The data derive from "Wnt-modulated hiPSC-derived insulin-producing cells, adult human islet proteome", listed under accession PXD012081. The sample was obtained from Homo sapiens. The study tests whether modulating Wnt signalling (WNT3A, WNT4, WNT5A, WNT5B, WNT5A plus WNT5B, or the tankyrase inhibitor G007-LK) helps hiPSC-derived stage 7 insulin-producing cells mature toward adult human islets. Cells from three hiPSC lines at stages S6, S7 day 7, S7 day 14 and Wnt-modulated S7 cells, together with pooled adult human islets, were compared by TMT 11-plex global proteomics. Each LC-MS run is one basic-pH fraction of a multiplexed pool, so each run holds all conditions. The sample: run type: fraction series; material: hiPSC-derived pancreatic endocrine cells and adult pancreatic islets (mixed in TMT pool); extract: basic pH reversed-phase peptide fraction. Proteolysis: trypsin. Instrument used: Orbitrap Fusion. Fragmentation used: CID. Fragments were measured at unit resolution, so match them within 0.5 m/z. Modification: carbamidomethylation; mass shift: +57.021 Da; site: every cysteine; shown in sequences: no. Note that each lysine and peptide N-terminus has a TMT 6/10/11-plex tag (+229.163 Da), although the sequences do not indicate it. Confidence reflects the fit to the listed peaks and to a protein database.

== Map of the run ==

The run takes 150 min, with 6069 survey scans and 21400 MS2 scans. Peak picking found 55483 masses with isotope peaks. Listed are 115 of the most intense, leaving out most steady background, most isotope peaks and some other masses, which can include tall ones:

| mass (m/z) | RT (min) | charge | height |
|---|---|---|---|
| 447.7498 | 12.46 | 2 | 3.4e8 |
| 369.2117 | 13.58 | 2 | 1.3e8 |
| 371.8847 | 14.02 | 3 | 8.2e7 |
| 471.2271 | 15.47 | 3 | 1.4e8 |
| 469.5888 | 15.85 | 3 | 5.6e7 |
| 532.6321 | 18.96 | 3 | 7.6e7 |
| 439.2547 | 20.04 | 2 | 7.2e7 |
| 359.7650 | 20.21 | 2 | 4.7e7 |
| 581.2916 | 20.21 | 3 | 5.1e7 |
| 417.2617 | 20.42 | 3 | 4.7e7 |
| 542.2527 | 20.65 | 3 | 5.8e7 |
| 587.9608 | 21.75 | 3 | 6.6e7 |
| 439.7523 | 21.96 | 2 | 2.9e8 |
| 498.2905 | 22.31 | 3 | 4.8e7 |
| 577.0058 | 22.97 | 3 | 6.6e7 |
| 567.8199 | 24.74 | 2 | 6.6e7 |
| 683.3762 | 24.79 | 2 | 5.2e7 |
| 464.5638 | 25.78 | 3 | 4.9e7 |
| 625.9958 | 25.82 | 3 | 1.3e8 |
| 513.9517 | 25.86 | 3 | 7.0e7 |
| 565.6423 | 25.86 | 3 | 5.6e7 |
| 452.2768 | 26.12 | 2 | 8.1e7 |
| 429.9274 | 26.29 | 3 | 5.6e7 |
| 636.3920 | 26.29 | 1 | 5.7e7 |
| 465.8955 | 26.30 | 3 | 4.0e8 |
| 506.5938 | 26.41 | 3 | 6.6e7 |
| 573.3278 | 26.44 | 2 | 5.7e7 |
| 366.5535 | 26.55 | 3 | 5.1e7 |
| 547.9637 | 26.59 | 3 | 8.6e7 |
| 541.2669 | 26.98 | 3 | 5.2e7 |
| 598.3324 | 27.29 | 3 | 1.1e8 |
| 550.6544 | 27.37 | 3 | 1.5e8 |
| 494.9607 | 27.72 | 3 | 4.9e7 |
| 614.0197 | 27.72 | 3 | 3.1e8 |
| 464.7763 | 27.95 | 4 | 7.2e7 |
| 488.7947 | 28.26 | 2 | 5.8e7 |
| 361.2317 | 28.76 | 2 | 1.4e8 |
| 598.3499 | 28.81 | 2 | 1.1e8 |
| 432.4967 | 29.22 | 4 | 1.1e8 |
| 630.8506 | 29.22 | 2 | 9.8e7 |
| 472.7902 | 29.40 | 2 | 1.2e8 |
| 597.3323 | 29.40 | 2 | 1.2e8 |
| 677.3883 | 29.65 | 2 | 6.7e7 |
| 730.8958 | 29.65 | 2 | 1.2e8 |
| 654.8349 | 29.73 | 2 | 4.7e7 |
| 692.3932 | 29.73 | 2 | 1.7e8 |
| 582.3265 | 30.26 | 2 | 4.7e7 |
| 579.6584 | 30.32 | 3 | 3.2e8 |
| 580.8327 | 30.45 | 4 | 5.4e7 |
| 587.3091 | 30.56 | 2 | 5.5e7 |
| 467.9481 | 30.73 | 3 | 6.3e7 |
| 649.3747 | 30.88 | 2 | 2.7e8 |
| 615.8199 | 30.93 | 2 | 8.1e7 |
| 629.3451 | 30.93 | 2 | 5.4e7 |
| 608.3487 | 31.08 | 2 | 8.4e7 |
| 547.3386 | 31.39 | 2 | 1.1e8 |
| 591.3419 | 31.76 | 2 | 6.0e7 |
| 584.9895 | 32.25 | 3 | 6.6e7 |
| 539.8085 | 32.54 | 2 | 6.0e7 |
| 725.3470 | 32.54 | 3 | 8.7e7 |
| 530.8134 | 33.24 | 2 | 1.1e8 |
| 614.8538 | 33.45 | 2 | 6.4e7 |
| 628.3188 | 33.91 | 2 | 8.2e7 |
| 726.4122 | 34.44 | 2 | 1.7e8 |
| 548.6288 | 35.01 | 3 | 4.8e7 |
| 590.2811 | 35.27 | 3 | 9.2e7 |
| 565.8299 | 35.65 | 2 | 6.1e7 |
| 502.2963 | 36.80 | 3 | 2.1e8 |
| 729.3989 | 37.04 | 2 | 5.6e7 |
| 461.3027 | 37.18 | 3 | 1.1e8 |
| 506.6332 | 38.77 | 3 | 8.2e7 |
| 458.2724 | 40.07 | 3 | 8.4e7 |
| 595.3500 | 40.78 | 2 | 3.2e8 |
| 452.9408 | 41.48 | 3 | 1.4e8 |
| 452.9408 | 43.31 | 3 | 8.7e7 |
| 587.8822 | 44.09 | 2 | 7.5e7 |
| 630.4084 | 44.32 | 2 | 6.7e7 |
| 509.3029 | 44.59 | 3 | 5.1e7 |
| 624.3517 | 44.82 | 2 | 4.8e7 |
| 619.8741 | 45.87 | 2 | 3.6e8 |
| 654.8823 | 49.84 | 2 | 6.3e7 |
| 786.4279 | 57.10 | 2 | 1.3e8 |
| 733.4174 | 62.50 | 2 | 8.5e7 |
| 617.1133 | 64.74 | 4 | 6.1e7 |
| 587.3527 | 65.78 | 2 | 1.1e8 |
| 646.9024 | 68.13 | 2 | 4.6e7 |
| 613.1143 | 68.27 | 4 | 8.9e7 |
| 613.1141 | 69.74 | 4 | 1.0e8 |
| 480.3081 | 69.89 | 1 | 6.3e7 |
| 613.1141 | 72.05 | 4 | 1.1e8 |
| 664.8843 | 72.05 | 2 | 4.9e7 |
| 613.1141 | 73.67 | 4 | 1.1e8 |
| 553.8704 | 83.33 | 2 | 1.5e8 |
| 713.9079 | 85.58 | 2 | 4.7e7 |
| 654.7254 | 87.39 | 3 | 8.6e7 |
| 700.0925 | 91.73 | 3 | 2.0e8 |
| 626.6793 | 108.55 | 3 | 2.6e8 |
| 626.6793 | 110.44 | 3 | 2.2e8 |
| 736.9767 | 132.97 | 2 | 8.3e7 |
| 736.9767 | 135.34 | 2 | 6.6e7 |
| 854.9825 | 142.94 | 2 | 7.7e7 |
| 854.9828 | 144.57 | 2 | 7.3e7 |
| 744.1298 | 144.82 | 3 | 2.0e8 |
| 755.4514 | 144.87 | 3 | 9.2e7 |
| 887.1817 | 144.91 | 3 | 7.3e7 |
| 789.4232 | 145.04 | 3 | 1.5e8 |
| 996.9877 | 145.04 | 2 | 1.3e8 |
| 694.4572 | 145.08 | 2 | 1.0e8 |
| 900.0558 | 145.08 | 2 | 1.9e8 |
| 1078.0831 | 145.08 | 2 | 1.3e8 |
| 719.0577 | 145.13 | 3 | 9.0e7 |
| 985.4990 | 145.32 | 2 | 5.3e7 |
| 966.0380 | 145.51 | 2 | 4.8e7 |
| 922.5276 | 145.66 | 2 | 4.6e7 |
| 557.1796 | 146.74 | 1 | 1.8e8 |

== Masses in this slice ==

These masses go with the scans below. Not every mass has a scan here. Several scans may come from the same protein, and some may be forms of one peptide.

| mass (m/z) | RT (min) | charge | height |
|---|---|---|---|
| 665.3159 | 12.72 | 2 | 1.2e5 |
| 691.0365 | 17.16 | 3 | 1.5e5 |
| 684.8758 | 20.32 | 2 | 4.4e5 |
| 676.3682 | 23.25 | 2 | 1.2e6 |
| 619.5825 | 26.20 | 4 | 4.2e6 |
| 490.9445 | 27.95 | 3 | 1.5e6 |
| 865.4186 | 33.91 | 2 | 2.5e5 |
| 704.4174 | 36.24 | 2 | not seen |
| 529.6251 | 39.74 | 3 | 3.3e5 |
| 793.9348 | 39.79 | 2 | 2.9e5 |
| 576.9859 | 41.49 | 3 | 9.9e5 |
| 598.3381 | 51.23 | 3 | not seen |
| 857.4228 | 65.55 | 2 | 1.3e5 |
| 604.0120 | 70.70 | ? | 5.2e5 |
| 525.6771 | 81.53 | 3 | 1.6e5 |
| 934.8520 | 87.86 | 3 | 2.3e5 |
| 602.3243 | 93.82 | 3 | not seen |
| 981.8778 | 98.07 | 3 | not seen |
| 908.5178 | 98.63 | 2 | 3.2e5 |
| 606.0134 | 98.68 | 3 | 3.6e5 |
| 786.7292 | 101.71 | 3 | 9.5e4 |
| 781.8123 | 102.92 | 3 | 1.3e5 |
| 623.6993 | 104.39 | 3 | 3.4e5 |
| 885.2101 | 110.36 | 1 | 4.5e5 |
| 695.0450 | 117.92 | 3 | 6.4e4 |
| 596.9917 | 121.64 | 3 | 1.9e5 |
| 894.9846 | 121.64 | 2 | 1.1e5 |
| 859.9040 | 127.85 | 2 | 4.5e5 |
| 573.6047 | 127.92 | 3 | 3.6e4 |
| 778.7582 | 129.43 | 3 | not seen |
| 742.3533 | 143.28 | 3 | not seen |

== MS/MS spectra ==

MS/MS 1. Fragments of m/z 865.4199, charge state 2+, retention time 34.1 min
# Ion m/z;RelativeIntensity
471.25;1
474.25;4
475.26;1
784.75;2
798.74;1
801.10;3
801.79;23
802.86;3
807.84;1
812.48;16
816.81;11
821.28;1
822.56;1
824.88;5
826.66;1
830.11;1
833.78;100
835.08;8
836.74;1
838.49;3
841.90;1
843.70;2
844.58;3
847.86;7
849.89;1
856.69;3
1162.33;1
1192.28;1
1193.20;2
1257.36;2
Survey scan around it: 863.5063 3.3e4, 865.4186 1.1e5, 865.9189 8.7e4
Peptide call: SSTAM(+15.99)TVM(+15.99)ADLGER
Confidence: 60%
Source protein: 1-acyl-sn-glycerol-3-phosphate acyltransferase beta (AGPAT2, O15120), if the peptide is right
Assigned peaks:
- b6, 824.88
- prec-H2O++, 856.69

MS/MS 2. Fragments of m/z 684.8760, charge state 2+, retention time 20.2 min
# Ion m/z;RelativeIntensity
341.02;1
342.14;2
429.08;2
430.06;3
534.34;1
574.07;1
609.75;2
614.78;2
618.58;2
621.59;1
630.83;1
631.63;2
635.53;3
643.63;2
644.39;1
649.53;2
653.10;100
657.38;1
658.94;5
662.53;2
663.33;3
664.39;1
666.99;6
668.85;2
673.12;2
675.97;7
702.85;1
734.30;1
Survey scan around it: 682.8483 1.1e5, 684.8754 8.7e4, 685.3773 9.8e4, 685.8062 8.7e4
Peptide call: M(+15.99)EEVTGTK
Confidence: 90%
Source protein: Insulin-like growth factor 1 receptor (IGF1R, P08069)
Assigned peaks:
- prec-H2O++, 675.97

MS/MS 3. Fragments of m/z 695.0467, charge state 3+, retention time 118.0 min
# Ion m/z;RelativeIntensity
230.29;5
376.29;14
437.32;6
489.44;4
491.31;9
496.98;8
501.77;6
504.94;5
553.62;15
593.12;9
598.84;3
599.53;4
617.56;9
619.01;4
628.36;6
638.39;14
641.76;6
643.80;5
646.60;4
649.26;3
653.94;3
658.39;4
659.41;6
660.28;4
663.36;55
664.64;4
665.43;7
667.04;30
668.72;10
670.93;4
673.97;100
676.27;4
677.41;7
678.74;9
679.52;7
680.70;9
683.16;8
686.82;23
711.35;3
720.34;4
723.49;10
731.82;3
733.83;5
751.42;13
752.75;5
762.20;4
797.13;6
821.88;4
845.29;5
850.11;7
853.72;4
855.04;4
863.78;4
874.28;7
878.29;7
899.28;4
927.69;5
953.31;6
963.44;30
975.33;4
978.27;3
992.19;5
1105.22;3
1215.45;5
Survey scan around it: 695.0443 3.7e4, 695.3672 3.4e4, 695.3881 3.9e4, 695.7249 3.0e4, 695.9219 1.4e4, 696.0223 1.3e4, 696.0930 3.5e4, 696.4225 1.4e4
Peptide call: YEVDQQIQVLM(+15.99)DK
Confidence: 99%
Source protein: Apolipoprotein B-100 (APOB, P04114)
Assigned peaks:
- y1, 376.29
- y2, 491.31
- b7++, 553.62
- b8++, 617.56
- y3, 638.39
- b9++, 667.04
- y9++, 673.97
- y10++, 731.82
- y4, 751.42

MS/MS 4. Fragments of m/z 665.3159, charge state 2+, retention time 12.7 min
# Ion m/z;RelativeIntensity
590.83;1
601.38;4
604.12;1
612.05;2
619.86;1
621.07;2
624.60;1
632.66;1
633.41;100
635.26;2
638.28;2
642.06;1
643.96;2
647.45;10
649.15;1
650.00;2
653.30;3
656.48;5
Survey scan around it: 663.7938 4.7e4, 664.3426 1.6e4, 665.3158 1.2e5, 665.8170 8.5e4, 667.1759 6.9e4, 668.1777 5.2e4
Peptide call: CQGTFQGM(+15.99)R
Confidence: 60%
Source protein: Immunoglobulin superfamily member 1 (IGSF1, Q8N6C5), if the peptide is right
Assigned peaks:
- prec-H2O++, 656.48

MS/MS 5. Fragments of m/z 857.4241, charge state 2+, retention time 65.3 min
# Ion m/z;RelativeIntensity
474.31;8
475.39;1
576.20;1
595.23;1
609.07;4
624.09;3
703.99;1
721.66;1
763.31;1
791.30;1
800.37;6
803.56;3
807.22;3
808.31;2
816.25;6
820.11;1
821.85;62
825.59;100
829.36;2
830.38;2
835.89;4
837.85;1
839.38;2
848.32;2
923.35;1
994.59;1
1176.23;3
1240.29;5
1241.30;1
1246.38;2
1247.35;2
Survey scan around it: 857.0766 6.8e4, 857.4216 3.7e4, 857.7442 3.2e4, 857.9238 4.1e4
Peptide call: SSTAM(+15.99)TVMADLGER
Confidence: 35%
Other candidates: SSTAMTVM(+15.99)ADLGER (prob. 25%)
These differ only in where the modification sits.
Source protein: 1-acyl-sn-glycerol-3-phosphate acyltransferase beta (AGPAT2, O15120), if the peptide is right
Assigned peaks, taking the likeliest candidate:
- y4, 474.31
- y4 isotope, 475.39
- b10, 1240.29
- b10 isotope, 1241.30

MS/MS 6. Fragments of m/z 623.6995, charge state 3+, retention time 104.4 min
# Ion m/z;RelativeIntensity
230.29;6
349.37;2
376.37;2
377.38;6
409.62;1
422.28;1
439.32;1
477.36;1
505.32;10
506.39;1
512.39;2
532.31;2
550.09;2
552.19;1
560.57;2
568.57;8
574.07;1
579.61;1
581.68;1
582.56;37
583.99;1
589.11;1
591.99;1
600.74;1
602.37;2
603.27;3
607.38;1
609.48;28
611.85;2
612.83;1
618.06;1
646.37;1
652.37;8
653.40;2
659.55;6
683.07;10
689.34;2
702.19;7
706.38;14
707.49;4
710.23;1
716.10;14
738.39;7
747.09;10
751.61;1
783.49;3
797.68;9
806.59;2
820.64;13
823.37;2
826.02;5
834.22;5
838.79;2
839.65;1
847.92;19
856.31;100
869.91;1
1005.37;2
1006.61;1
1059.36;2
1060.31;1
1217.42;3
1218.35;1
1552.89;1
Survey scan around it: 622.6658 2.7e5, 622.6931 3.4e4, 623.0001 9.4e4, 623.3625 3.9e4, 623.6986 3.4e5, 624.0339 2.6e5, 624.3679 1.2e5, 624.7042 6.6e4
Peptide call: FQFPGKPGIYTR
Confidence: 99%
Source protein: Apolipoprotein B-100 (APOB, P04114)
Assigned peaks:
- b1, 377.38
- b2, 505.32
- b2 isotope, 506.39
- y7++, 532.31
- b6++, 582.56
- y5 or y9++, 609.48
- b3, 652.37
- b3 isotope, 653.40
- b8++, 659.55
- y10++, 683.07
- y6, 706.38
- y6 isotope, 707.49
- b9++, 716.10
- y11++, 747.09
- b10++, 797.68
- b11++, 847.92

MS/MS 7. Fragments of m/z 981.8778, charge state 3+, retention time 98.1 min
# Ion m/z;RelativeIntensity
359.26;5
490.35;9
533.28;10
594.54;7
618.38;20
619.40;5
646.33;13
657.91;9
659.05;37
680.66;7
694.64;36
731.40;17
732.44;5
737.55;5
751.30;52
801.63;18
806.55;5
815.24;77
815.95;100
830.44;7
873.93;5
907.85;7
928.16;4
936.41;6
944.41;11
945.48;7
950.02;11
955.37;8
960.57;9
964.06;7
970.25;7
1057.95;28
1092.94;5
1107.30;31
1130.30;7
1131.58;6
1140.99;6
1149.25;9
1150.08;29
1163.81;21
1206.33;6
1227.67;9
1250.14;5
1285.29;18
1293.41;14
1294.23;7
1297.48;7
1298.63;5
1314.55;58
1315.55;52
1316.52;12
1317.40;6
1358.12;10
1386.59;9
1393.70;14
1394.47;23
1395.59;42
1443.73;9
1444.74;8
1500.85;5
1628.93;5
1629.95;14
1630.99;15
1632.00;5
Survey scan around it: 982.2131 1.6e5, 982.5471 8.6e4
Peptide call: ESSLPSKEALEPSGENVIQNK
Confidence: 99%
Source protein: Erlin-1 (ERLIN1, O75477)
Assigned peaks:
- y2, 490.35
- b3, 533.28
- b7++, 594.54
- y3, 618.38
- y3 isotope, 619.40
- b4, 646.33
- y10++, 657.91
- b8++, 659.05
- b9++, 694.64
- y4, 731.40
- y4 isotope, 732.44
- b10++, 751.30
- b11++, 815.95
- y6, 944.41
- y6 isotope, 945.48
- b16++ or y15++, 1057.95
- b17++, 1107.30
- y17++, 1150.08
- b18++, 1163.81
- y18++, 1206.33
- b19++, 1227.67
- y20++, 1293.41
- y10, 1314.55
- y10 isotope, 1315.55
- y11, 1443.73
- y11 isotope, 1444.74
- b10, 1500.85
- b11, 1629.95
- b11 isotope, 1630.99

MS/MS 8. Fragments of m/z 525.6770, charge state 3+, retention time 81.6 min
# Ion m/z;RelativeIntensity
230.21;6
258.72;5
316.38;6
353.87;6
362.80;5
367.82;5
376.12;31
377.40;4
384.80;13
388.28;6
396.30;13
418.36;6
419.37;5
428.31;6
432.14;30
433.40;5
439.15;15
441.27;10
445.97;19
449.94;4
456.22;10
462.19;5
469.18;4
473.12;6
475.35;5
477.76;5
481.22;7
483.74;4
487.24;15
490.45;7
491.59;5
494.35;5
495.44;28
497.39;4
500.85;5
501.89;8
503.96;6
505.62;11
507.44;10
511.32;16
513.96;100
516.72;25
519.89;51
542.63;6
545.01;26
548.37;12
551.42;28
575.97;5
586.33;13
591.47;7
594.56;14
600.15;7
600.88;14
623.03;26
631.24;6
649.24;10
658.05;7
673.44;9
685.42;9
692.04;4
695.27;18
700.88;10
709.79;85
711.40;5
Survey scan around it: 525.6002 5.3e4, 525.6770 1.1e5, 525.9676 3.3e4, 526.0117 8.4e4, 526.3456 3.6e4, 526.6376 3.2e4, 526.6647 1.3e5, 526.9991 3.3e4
Peptide call: KFGVVVVGVGR
Confidence: 99%
Source protein: Biliverdin reductase A (BLVRA, P53004)
Assigned peaks:
- y4, 388.28
- b3++, 396.30
- b4++, 445.97
- y5, 487.24
- prec-H2O+++, 519.89
- b6++, 545.01
- y6, 586.33
- b7++, 594.56
- b8++, 623.03
- y7, 685.42
- b10++, 700.88

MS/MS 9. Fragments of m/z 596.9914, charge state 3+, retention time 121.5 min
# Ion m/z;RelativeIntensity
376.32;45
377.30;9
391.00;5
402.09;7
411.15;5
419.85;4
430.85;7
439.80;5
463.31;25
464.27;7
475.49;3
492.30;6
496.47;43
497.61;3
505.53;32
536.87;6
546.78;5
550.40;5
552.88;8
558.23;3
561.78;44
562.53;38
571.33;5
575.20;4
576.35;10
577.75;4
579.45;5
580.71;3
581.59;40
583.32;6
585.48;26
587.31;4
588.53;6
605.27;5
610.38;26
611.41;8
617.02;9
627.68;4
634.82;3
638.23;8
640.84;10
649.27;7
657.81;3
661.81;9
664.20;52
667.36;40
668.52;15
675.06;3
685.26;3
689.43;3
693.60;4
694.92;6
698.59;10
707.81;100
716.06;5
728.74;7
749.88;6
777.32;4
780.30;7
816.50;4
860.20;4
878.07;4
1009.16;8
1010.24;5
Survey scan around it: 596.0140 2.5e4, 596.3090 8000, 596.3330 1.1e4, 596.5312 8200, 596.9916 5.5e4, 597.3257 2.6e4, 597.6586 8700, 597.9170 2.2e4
Peptide call: DPYTATMIGFSK
Confidence: 99%
Source protein: TBC1 domain family member 15 (TBC1D15, Q8TC07)
Assigned peaks:
- y1, 376.32
- y1 isotope, 377.30
- y2, 463.31
- y2 isotope, 464.27
- b7-H2O++, 496.47
- b7++, 505.53
- b8-H2O++, 552.88
- b8++, 561.78
- b3-H2O, 587.31
- b3, 605.27
- y3, 610.38
- y3 isotope, 611.41
- b10++, 664.20
- y4, 667.36
- y4 isotope, 668.52
- b11-H2O++, 698.59
- b11++, 707.81
- b5, 777.32

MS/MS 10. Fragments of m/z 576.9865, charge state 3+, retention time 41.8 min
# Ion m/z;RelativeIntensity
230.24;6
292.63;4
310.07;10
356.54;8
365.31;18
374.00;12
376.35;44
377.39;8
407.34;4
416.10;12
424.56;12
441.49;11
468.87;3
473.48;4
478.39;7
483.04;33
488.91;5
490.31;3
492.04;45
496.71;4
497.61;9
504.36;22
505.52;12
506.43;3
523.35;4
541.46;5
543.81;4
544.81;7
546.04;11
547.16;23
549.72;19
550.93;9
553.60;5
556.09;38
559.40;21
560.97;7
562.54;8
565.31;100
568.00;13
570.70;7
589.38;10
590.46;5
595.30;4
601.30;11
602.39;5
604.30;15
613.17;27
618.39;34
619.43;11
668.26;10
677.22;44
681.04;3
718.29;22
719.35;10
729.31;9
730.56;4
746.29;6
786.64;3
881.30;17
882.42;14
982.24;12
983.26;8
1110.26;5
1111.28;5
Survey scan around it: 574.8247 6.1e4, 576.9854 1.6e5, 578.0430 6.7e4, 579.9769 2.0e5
Peptide call: M(+15.99)LVEYTQNQK isolated at M+1
Confidence: 90%
Other candidates: HRPTCETLEK (prob. 5%)
The fragments do not clearly separate these candidates.
Source protein: Regulation of nuclear pre-mRNA domain-containing protein 1B (RPRD1B, Q9NQG5)
Assigned peaks, taking the likeliest candidate:
- y4++, 374.00
- y1, 376.35
- y1 isotope, 377.39
- y5++, 424.56
- b5++, 441.49
- b6-H2O++, 483.04
- b2, 490.31
- b6++, 492.04
- y2, 504.36
- b7++, 556.09
- b3, 589.38
- b3 isotope, 590.46
- y3-NH3, 601.30
- y3-NH3 isotope, 602.39
- b8++, 613.17
- y3, 618.39
- y3 isotope, 619.43
- b9++, 677.22
- b4, 718.29
- b4 isotope, 719.35
- y4-NH3, 729.31
- y4, 746.29
- b5, 881.30

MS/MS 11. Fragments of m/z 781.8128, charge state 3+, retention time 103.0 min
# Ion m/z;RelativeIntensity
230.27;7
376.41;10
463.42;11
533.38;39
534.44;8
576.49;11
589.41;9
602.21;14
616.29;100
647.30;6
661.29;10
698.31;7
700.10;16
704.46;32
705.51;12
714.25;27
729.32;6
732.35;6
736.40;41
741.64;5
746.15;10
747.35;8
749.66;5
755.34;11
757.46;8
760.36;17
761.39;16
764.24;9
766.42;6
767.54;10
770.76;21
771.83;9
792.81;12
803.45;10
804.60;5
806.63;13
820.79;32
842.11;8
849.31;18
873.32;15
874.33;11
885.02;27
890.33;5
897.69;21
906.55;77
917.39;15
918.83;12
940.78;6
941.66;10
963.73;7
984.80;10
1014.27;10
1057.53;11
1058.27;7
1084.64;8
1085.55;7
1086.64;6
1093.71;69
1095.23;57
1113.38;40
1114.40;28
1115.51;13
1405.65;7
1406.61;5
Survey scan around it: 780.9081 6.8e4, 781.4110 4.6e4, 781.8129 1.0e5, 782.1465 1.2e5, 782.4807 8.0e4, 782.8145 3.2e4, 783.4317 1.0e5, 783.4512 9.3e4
Peptide call: STDQVIKPVNVGALSK
Confidence: 99%
Source protein: Protein-tyrosine sulfotransferase 1 (TPST1, O60507)
Assigned peaks:
- y1, 376.41
- y2, 463.42
- b3, 533.38
- b3 isotope, 534.44
- y3, 576.49
- b7++, 616.29
- y4, 647.30
- b4, 661.29
- y5, 704.46
- y5 isotope, 705.51
- b9++, 714.25
- a5, 732.35
- y10++, 736.40
- b5, 760.36
- b10++, 770.76
- y11++, 792.81
- y6, 803.45
- y6 isotope, 804.60
- b11++, 820.79
- y12++, 842.11
- b12++, 849.31
- b6, 873.32
- b13++, 885.02
- y13++, 906.55
- y7, 917.39
- b14++, 940.78
- y14++, 963.73
- b15++, 984.80
- y15++, 1014.27
- y9, 1113.38
- y9 isotope, 1114.40

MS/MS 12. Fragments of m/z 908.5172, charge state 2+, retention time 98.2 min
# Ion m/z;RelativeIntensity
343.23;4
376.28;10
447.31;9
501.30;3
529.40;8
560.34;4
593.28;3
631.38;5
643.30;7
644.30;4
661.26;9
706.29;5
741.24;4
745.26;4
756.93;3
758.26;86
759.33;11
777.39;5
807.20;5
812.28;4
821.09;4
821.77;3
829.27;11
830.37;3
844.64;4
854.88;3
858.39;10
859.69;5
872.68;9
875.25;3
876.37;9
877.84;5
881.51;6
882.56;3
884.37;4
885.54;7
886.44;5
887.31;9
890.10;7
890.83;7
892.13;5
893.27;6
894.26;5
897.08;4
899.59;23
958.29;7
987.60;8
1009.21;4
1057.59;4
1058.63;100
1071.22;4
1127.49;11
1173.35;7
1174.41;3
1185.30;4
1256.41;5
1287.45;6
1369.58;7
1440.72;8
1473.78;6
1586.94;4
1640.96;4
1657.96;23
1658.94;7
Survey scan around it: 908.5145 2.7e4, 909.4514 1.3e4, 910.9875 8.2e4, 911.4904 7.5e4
Peptide call: LGENN(+0.98)AELNALAK
Confidence: 98%
Source protein: Carboxypeptidase B (CPB1, P15086)
Assigned peaks:
- b1, 343.23
- y1, 376.28
- y2, 447.31
- a3, 501.30
- b3, 529.40
- y3, 560.34
- y4, 631.38
- b4, 643.30
- b5-NH3, 741.24
- y5, 745.26
- b5, 758.26
- b5 isotope, 759.33
- b6-NH3, 812.28
- b6, 829.27
- b6 isotope, 830.37
- y6, 858.39
- prec-H2O++, 899.59
- b7, 958.29
- y7, 987.60
- y8, 1058.63
- b10, 1256.41
- b11, 1369.58
- b12, 1440.72
- y12, 1473.78

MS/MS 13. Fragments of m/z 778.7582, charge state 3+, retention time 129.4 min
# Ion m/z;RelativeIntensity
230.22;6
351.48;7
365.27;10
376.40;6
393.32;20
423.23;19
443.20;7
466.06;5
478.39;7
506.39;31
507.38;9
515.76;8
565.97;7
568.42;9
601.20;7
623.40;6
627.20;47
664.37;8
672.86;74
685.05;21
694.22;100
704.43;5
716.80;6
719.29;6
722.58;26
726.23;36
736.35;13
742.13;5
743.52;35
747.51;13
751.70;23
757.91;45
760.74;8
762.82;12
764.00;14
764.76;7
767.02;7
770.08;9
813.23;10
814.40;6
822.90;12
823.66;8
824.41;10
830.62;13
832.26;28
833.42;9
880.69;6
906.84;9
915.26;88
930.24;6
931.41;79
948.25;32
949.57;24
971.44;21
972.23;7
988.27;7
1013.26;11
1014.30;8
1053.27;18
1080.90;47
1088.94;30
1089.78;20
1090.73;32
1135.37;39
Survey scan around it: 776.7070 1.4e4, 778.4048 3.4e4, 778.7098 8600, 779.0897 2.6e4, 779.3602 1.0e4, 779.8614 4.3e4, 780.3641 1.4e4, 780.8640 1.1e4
Peptide call: YIPTEDVSGLSLEEQLRR
Confidence: 98%
Source protein: Baculoviral IAP repeat-containing protein 2 (BIRC2, Q13490)
Assigned peaks:
- y5++, 351.48
- a1, 365.27
- b1, 393.32
- a2, 478.39
- b2, 506.39
- b2 isotope, 507.38
- y10++, 601.20
- y12-H2O++, 685.05
- y12++, 694.22
- b4, 704.43
- y13++, 751.70
- y6, 830.62
- y16++, 915.26
- y17++, 971.44
- b17++, 1080.90

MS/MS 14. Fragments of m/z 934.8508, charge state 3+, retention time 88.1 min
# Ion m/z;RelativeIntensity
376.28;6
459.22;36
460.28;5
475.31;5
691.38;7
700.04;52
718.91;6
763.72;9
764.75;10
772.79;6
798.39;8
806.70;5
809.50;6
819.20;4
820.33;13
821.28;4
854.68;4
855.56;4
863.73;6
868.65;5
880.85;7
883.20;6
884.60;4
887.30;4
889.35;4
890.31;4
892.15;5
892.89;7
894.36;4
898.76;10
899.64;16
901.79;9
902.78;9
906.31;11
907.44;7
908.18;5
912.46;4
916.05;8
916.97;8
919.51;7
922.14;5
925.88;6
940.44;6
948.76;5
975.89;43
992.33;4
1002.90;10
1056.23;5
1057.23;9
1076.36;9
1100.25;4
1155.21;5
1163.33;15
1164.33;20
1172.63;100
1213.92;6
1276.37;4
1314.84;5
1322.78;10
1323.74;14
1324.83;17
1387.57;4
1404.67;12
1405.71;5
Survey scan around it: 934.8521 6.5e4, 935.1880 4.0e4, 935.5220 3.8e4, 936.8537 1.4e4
Peptide call: GGDPLEKQDQISGLSQSEVK
Confidence: 99%
Source protein: Protein SCAF11 (SCAF11, Q99590)
Assigned peaks:
- y1, 376.28
- b3, 459.22
- b3 isotope, 460.28
- y2, 475.31
- y4, 691.38
- b9++, 700.04
- b10++, 763.72
- b6, 798.39
- y5, 819.20
- b11++, 820.33
- y6-NH3, 889.35
- y6, 906.31
- y6 isotope, 907.44
- b15++, 992.33
- y14++, 1002.90
- y8, 1076.36
- y9, 1163.33
- b18++ or y17-NH3++, 1164.33
- y17++, 1172.63
- b19++, 1213.92
- y11, 1404.67
- y11 isotope, 1405.71

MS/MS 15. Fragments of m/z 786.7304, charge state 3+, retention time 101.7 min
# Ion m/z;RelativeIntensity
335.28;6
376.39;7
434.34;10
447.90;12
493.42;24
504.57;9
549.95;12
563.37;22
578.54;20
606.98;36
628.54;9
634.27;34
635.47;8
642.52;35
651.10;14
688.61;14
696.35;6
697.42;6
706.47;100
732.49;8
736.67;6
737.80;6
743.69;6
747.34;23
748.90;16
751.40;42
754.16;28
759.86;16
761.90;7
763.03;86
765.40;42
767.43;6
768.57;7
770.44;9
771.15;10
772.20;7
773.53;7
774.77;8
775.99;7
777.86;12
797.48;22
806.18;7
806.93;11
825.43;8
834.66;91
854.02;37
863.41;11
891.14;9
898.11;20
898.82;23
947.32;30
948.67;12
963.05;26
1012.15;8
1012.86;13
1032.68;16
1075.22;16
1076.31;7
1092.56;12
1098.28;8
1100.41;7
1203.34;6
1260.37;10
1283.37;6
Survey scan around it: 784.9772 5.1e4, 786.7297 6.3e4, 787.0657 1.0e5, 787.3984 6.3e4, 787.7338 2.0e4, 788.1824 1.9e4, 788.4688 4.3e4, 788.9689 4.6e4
Peptide call: SHLEECLGGAQISLAEVCR
Confidence: 99%
Source protein: Protein KIBRA (WWC1, Q8IX03)
Assigned peaks:
- y2, 335.28
- y3, 434.34
- b6++, 493.42
- b7++, 549.95
- y4, 563.37
- b8++, 578.54
- b9++, 606.98
- y5, 634.27
- b10++, 642.52
- b4, 696.35
- b11-H2O++, 697.42
- b11++, 706.47
- y6, 747.34
- b12++, 763.03
- y14++, 767.43
- b13-H2O++ or a5, 797.48
- b5, 825.43
- y7, 834.66
- b14-H2O++, 854.02
- b14++, 863.41
- b15++, 898.82
- y8, 947.32
- b16++, 963.05
- b18++, 1092.56

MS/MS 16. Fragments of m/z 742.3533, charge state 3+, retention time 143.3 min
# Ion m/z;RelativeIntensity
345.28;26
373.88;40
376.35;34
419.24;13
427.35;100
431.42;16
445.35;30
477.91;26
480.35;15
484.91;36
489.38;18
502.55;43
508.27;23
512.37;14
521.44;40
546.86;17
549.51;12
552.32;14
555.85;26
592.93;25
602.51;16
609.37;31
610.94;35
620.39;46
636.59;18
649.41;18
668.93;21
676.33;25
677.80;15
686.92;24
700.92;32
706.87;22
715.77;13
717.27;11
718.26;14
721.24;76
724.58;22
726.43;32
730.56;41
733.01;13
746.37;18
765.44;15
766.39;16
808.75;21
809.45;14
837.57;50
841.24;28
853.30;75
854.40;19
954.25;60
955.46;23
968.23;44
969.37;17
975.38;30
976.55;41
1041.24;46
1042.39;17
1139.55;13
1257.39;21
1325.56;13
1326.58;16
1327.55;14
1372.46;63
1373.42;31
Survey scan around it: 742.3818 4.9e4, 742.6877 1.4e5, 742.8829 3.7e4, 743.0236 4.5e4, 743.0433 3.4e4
Peptide call: EGFYDLSSEDP(+15.99)FGCK
Confidence: 50%
Source protein: Laminin subunit beta-1 (LAMB1, P07942), if the peptide is right
Assigned peaks:
- y1, 376.35
- y5++, 427.35
- b7-H2O++, 512.37
- b7++, 521.44
- y7++, 549.51
- b8-H2O++, 555.85
- y8++, 592.93
- b9-H2O++, 620.39
- y9++, 636.59
- b10-H2O++, 677.80
- b10++, 686.92
- b4, 726.43
- b5, 841.24
- y5, 853.30
- y5 isotope, 854.40
- b6, 954.25
- y6, 968.23
- y6 isotope, 969.37
- b7, 1041.24
- b7 isotope, 1042.39
- b9, 1257.39
- b10, 1372.46
- b10 isotope, 1373.42

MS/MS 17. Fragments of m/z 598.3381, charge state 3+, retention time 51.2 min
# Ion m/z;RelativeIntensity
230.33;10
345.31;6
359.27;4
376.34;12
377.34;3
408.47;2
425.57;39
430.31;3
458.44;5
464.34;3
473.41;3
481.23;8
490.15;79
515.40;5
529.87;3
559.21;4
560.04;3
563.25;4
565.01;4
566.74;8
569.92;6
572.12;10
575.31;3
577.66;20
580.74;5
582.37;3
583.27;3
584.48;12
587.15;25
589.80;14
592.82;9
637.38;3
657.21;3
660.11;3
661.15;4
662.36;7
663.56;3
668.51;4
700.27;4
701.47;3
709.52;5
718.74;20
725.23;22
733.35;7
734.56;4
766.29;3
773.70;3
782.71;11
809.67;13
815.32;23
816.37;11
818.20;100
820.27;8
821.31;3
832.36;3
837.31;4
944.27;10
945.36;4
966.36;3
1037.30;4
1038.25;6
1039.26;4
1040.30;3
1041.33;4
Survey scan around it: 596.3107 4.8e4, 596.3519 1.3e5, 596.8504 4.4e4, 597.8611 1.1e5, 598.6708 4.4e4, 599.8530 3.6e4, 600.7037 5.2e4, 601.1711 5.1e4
Peptide call: DLQNDEVAFRK
Confidence: 95%
Source protein: Small ribosomal subunit protein eS1 (RPS3A, P61247)
Assigned peaks:
- b1, 345.31
- y1, 376.34
- y1 isotope, 377.34
- y5++, 425.57
- a2, 430.31
- b2, 458.44
- y6++, 490.15
- y9++, 668.51
- b10++, 709.52
- y10++, 725.23
- b5, 815.32
- b5 isotope, 816.37
- b6, 944.27
- b6 isotope, 945.36

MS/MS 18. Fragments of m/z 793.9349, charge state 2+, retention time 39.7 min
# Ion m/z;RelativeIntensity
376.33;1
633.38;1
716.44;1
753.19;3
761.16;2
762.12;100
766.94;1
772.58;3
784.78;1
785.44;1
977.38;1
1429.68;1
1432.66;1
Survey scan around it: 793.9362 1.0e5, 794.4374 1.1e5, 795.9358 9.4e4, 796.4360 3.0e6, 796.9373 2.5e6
Peptide call: GQFASSGLSM(+15.99)K
Confidence: 90%
Source protein: Conserved oligomeric Golgi complex subunit 1 (COG1, Q8WTW3)
Assigned peaks:
- y1, 376.33
- b4, 633.38

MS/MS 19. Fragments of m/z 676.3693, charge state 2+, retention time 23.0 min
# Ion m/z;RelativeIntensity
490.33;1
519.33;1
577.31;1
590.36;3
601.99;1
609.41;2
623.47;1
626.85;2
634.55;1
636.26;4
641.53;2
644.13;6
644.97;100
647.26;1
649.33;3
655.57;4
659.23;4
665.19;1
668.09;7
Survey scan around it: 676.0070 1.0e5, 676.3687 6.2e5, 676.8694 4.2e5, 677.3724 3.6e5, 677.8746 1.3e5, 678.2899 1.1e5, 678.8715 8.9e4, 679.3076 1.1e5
Peptide call: M(+15.99)NELENK
Confidence: 60%
Source protein: Osteopetrosis-associated transmembrane protein 1 (OSTM1, Q86WC4), if the peptide is right
Assigned peaks: no assignments

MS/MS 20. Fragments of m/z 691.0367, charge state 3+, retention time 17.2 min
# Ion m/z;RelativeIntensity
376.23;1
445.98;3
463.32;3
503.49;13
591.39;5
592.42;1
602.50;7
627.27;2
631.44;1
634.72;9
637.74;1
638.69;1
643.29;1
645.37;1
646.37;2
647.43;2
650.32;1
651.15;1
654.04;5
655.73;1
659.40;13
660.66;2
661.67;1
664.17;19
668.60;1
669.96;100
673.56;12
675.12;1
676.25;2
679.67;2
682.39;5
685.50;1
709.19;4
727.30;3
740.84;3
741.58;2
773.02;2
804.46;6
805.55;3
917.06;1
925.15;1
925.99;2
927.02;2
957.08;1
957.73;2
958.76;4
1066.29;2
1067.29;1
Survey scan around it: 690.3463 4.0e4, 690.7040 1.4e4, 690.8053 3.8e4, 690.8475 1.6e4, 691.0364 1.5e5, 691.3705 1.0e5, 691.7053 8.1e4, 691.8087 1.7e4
Peptide call: SKSEDM(+15.99)DNVQSK
Confidence: 99%
Source protein: Activating transcription factor 7-interacting protein 1 (ATF7IP, Q6VMQ6)
Assigned peaks:
- b4++, 445.98
- y2, 463.32
- b5++, 503.49
- b7++, 634.72
- y4-NH3, 673.56
- b8-H2O++, 682.39
- b9++, 740.84
- y5, 804.46
- y5 isotope, 805.55

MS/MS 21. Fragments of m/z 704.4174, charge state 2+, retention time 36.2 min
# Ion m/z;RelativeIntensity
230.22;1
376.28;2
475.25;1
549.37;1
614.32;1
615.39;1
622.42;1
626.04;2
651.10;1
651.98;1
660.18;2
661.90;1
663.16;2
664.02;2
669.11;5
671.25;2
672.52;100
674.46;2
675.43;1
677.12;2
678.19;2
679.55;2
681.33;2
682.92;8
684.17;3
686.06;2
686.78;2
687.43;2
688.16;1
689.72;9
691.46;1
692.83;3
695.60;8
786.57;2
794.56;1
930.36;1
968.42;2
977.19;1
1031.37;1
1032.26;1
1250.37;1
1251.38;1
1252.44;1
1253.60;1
Peptide call: M(+15.99)TGSPTLVK
Confidence: 99%
Source protein: Forkhead box protein P4 (FOXP4, Q8IVH2)
Assigned peaks:
- y1, 376.28
- y4-NH3, 672.52
- y4, 689.72
- prec-H2O++, 695.60
- y5, 786.57

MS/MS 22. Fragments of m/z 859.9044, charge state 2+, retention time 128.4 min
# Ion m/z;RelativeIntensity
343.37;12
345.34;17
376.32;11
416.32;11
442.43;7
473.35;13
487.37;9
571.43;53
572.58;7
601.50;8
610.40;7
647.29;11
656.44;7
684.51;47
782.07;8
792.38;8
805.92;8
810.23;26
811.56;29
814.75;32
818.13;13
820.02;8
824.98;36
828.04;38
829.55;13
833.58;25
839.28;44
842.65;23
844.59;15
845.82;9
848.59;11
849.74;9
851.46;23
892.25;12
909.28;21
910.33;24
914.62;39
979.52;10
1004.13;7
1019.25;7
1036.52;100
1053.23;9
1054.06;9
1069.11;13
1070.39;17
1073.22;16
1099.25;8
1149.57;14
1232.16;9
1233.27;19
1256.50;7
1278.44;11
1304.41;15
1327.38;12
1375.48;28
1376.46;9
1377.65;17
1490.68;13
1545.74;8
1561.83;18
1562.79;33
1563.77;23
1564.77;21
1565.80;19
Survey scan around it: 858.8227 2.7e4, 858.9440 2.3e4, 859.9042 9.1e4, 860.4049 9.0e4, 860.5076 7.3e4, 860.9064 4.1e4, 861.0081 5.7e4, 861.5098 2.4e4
Peptide call: DAACYVCWAFAR
Confidence: 90%
Source protein: Tubulin-specific chaperone D (TBCD, Q9BTW9)
Assigned peaks:
- b4, 647.29
- b5 or y6, 810.23
- y7 or b6, 909.28

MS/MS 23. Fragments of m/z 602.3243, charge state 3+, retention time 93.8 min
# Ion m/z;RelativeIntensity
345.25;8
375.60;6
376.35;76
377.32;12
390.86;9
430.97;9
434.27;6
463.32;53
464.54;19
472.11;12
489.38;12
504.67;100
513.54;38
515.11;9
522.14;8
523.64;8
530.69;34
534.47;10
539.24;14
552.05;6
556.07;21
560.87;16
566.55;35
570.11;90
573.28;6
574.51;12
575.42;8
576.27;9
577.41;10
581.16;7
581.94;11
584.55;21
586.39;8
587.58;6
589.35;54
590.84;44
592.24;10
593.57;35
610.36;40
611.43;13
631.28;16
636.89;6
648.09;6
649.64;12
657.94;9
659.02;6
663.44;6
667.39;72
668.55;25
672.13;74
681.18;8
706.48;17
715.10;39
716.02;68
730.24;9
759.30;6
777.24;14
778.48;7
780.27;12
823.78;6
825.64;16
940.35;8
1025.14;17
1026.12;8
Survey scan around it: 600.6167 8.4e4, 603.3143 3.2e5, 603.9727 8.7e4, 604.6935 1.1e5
Compared with scan 9, the neutral mass is about 16.00 Da heavier. Recurring here: scan 9's b5, y1, y2, y3 and y4. Shifted by that mass, divided by the ion's charge: scan 9's b7++ to 513.54, b8++ to 570.11, b10++ to 672.13.
Peptide call: DPYTATM(+15.99)IGFSK
Confidence: 99%
Source protein: TBC1 domain family member 15 (TBC1D15, Q8TC07)
Assigned peaks:
- b1, 345.25
- y1, 376.35
- y1 isotope, 377.32
- y5++, 390.86
- y2, 463.32
- b7++, 513.54
- y7++, 515.11
- b8-H2O++, 560.87
- b8++, 570.11
- a3, 577.41
- b9-H2O++, 589.35
- y3, 610.36
- y3 isotope, 611.43
- y4, 667.39
- y4 isotope, 668.55
- b10++, 672.13
- b4 or b11-H2O++, 706.48
- b11++, 715.10
- b5-H2O, 759.30
- b5, 777.24

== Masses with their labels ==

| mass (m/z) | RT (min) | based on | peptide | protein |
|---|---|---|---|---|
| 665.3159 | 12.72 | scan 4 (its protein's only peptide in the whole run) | CQGTFQGM(+15.99)R (uncertain) | IGSF1, if the peptide is right (rests on one peptide) |
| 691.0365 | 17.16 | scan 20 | SKSEDM(+15.99)DNVQSK | ATF7IP |
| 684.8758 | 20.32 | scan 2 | M(+15.99)EEVTGTK | IGF1R |
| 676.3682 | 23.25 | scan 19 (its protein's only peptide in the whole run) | M(+15.99)NELENK (uncertain) | OSTM1, if the peptide is right (rests on one peptide) |
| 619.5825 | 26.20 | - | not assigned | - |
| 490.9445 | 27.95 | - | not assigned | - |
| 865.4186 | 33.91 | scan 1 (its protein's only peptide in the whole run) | SSTAM(+15.99)TVM(+15.99)ADLGER (uncertain) | AGPAT2, if the peptide is right (rests on one peptide) |
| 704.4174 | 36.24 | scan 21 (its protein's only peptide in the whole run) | M(+15.99)TGSPTLVK | FOXP4 (rests on one peptide) |
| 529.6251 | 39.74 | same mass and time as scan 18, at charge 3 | GQFASSGLSM(+15.99)K | COG1 |
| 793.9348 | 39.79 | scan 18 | GQFASSGLSM(+15.99)K | COG1 |
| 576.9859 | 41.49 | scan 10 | M(+15.99)LVEYTQNQK isolated at M+1 | RPRD1B |
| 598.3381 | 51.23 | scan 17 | DLQNDEVAFRK | RPS3A |
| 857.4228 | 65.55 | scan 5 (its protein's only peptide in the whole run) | SSTAM(+15.99)TVMADLGER (only a guess) | AGPAT2, if the peptide is right (rests on one peptide) |
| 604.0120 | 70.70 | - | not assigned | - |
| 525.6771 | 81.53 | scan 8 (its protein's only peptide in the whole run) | KFGVVVVGVGR | BLVRA (rests on one peptide) |
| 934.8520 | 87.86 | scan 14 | GGDPLEKQDQISGLSQSEVK | SCAF11 |
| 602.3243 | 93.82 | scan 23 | DPYTATM(+15.99)IGFSK | TBC1D15 |
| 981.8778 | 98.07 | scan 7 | ESSLPSKEALEPSGENVIQNK | ERLIN1 |
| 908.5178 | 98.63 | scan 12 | LGENN(+0.98)AELNALAK | CPB1 |
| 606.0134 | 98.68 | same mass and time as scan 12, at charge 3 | LGENN(+0.98)AELNALAK | CPB1 |
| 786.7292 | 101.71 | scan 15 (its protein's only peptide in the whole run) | SHLEECLGGAQISLAEVCR | WWC1 (rests on one peptide) |
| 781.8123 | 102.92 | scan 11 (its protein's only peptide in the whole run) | STDQVIKPVNVGALSK | TPST1 (rests on one peptide) |
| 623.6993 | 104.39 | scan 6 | FQFPGKPGIYTR | APOB |
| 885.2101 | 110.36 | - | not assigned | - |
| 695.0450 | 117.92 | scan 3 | YEVDQQIQVLM(+15.99)DK | APOB |
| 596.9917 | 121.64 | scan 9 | DPYTATMIGFSK | TBC1D15 |
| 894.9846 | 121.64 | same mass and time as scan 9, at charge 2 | DPYTATMIGFSK | TBC1D15 |
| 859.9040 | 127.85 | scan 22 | DAACYVCWAFAR | TBCD |
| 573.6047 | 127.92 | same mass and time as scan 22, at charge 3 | DAACYVCWAFAR | TBCD |
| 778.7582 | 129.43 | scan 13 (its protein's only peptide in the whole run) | YIPTEDVSGLSLEEQLRR | BIRC2 (rests on one peptide) |
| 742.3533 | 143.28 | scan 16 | EGFYDLSSEDP(+15.99)FGCK (only a guess) | LAMB1, if the peptide is right |

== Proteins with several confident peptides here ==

- Scans 3 and 6: 2 peptides of Apolipoprotein B-100 (APOB, P04114). These scans cover residues 2348-2360 and 4202-4213 of its 4563 residues.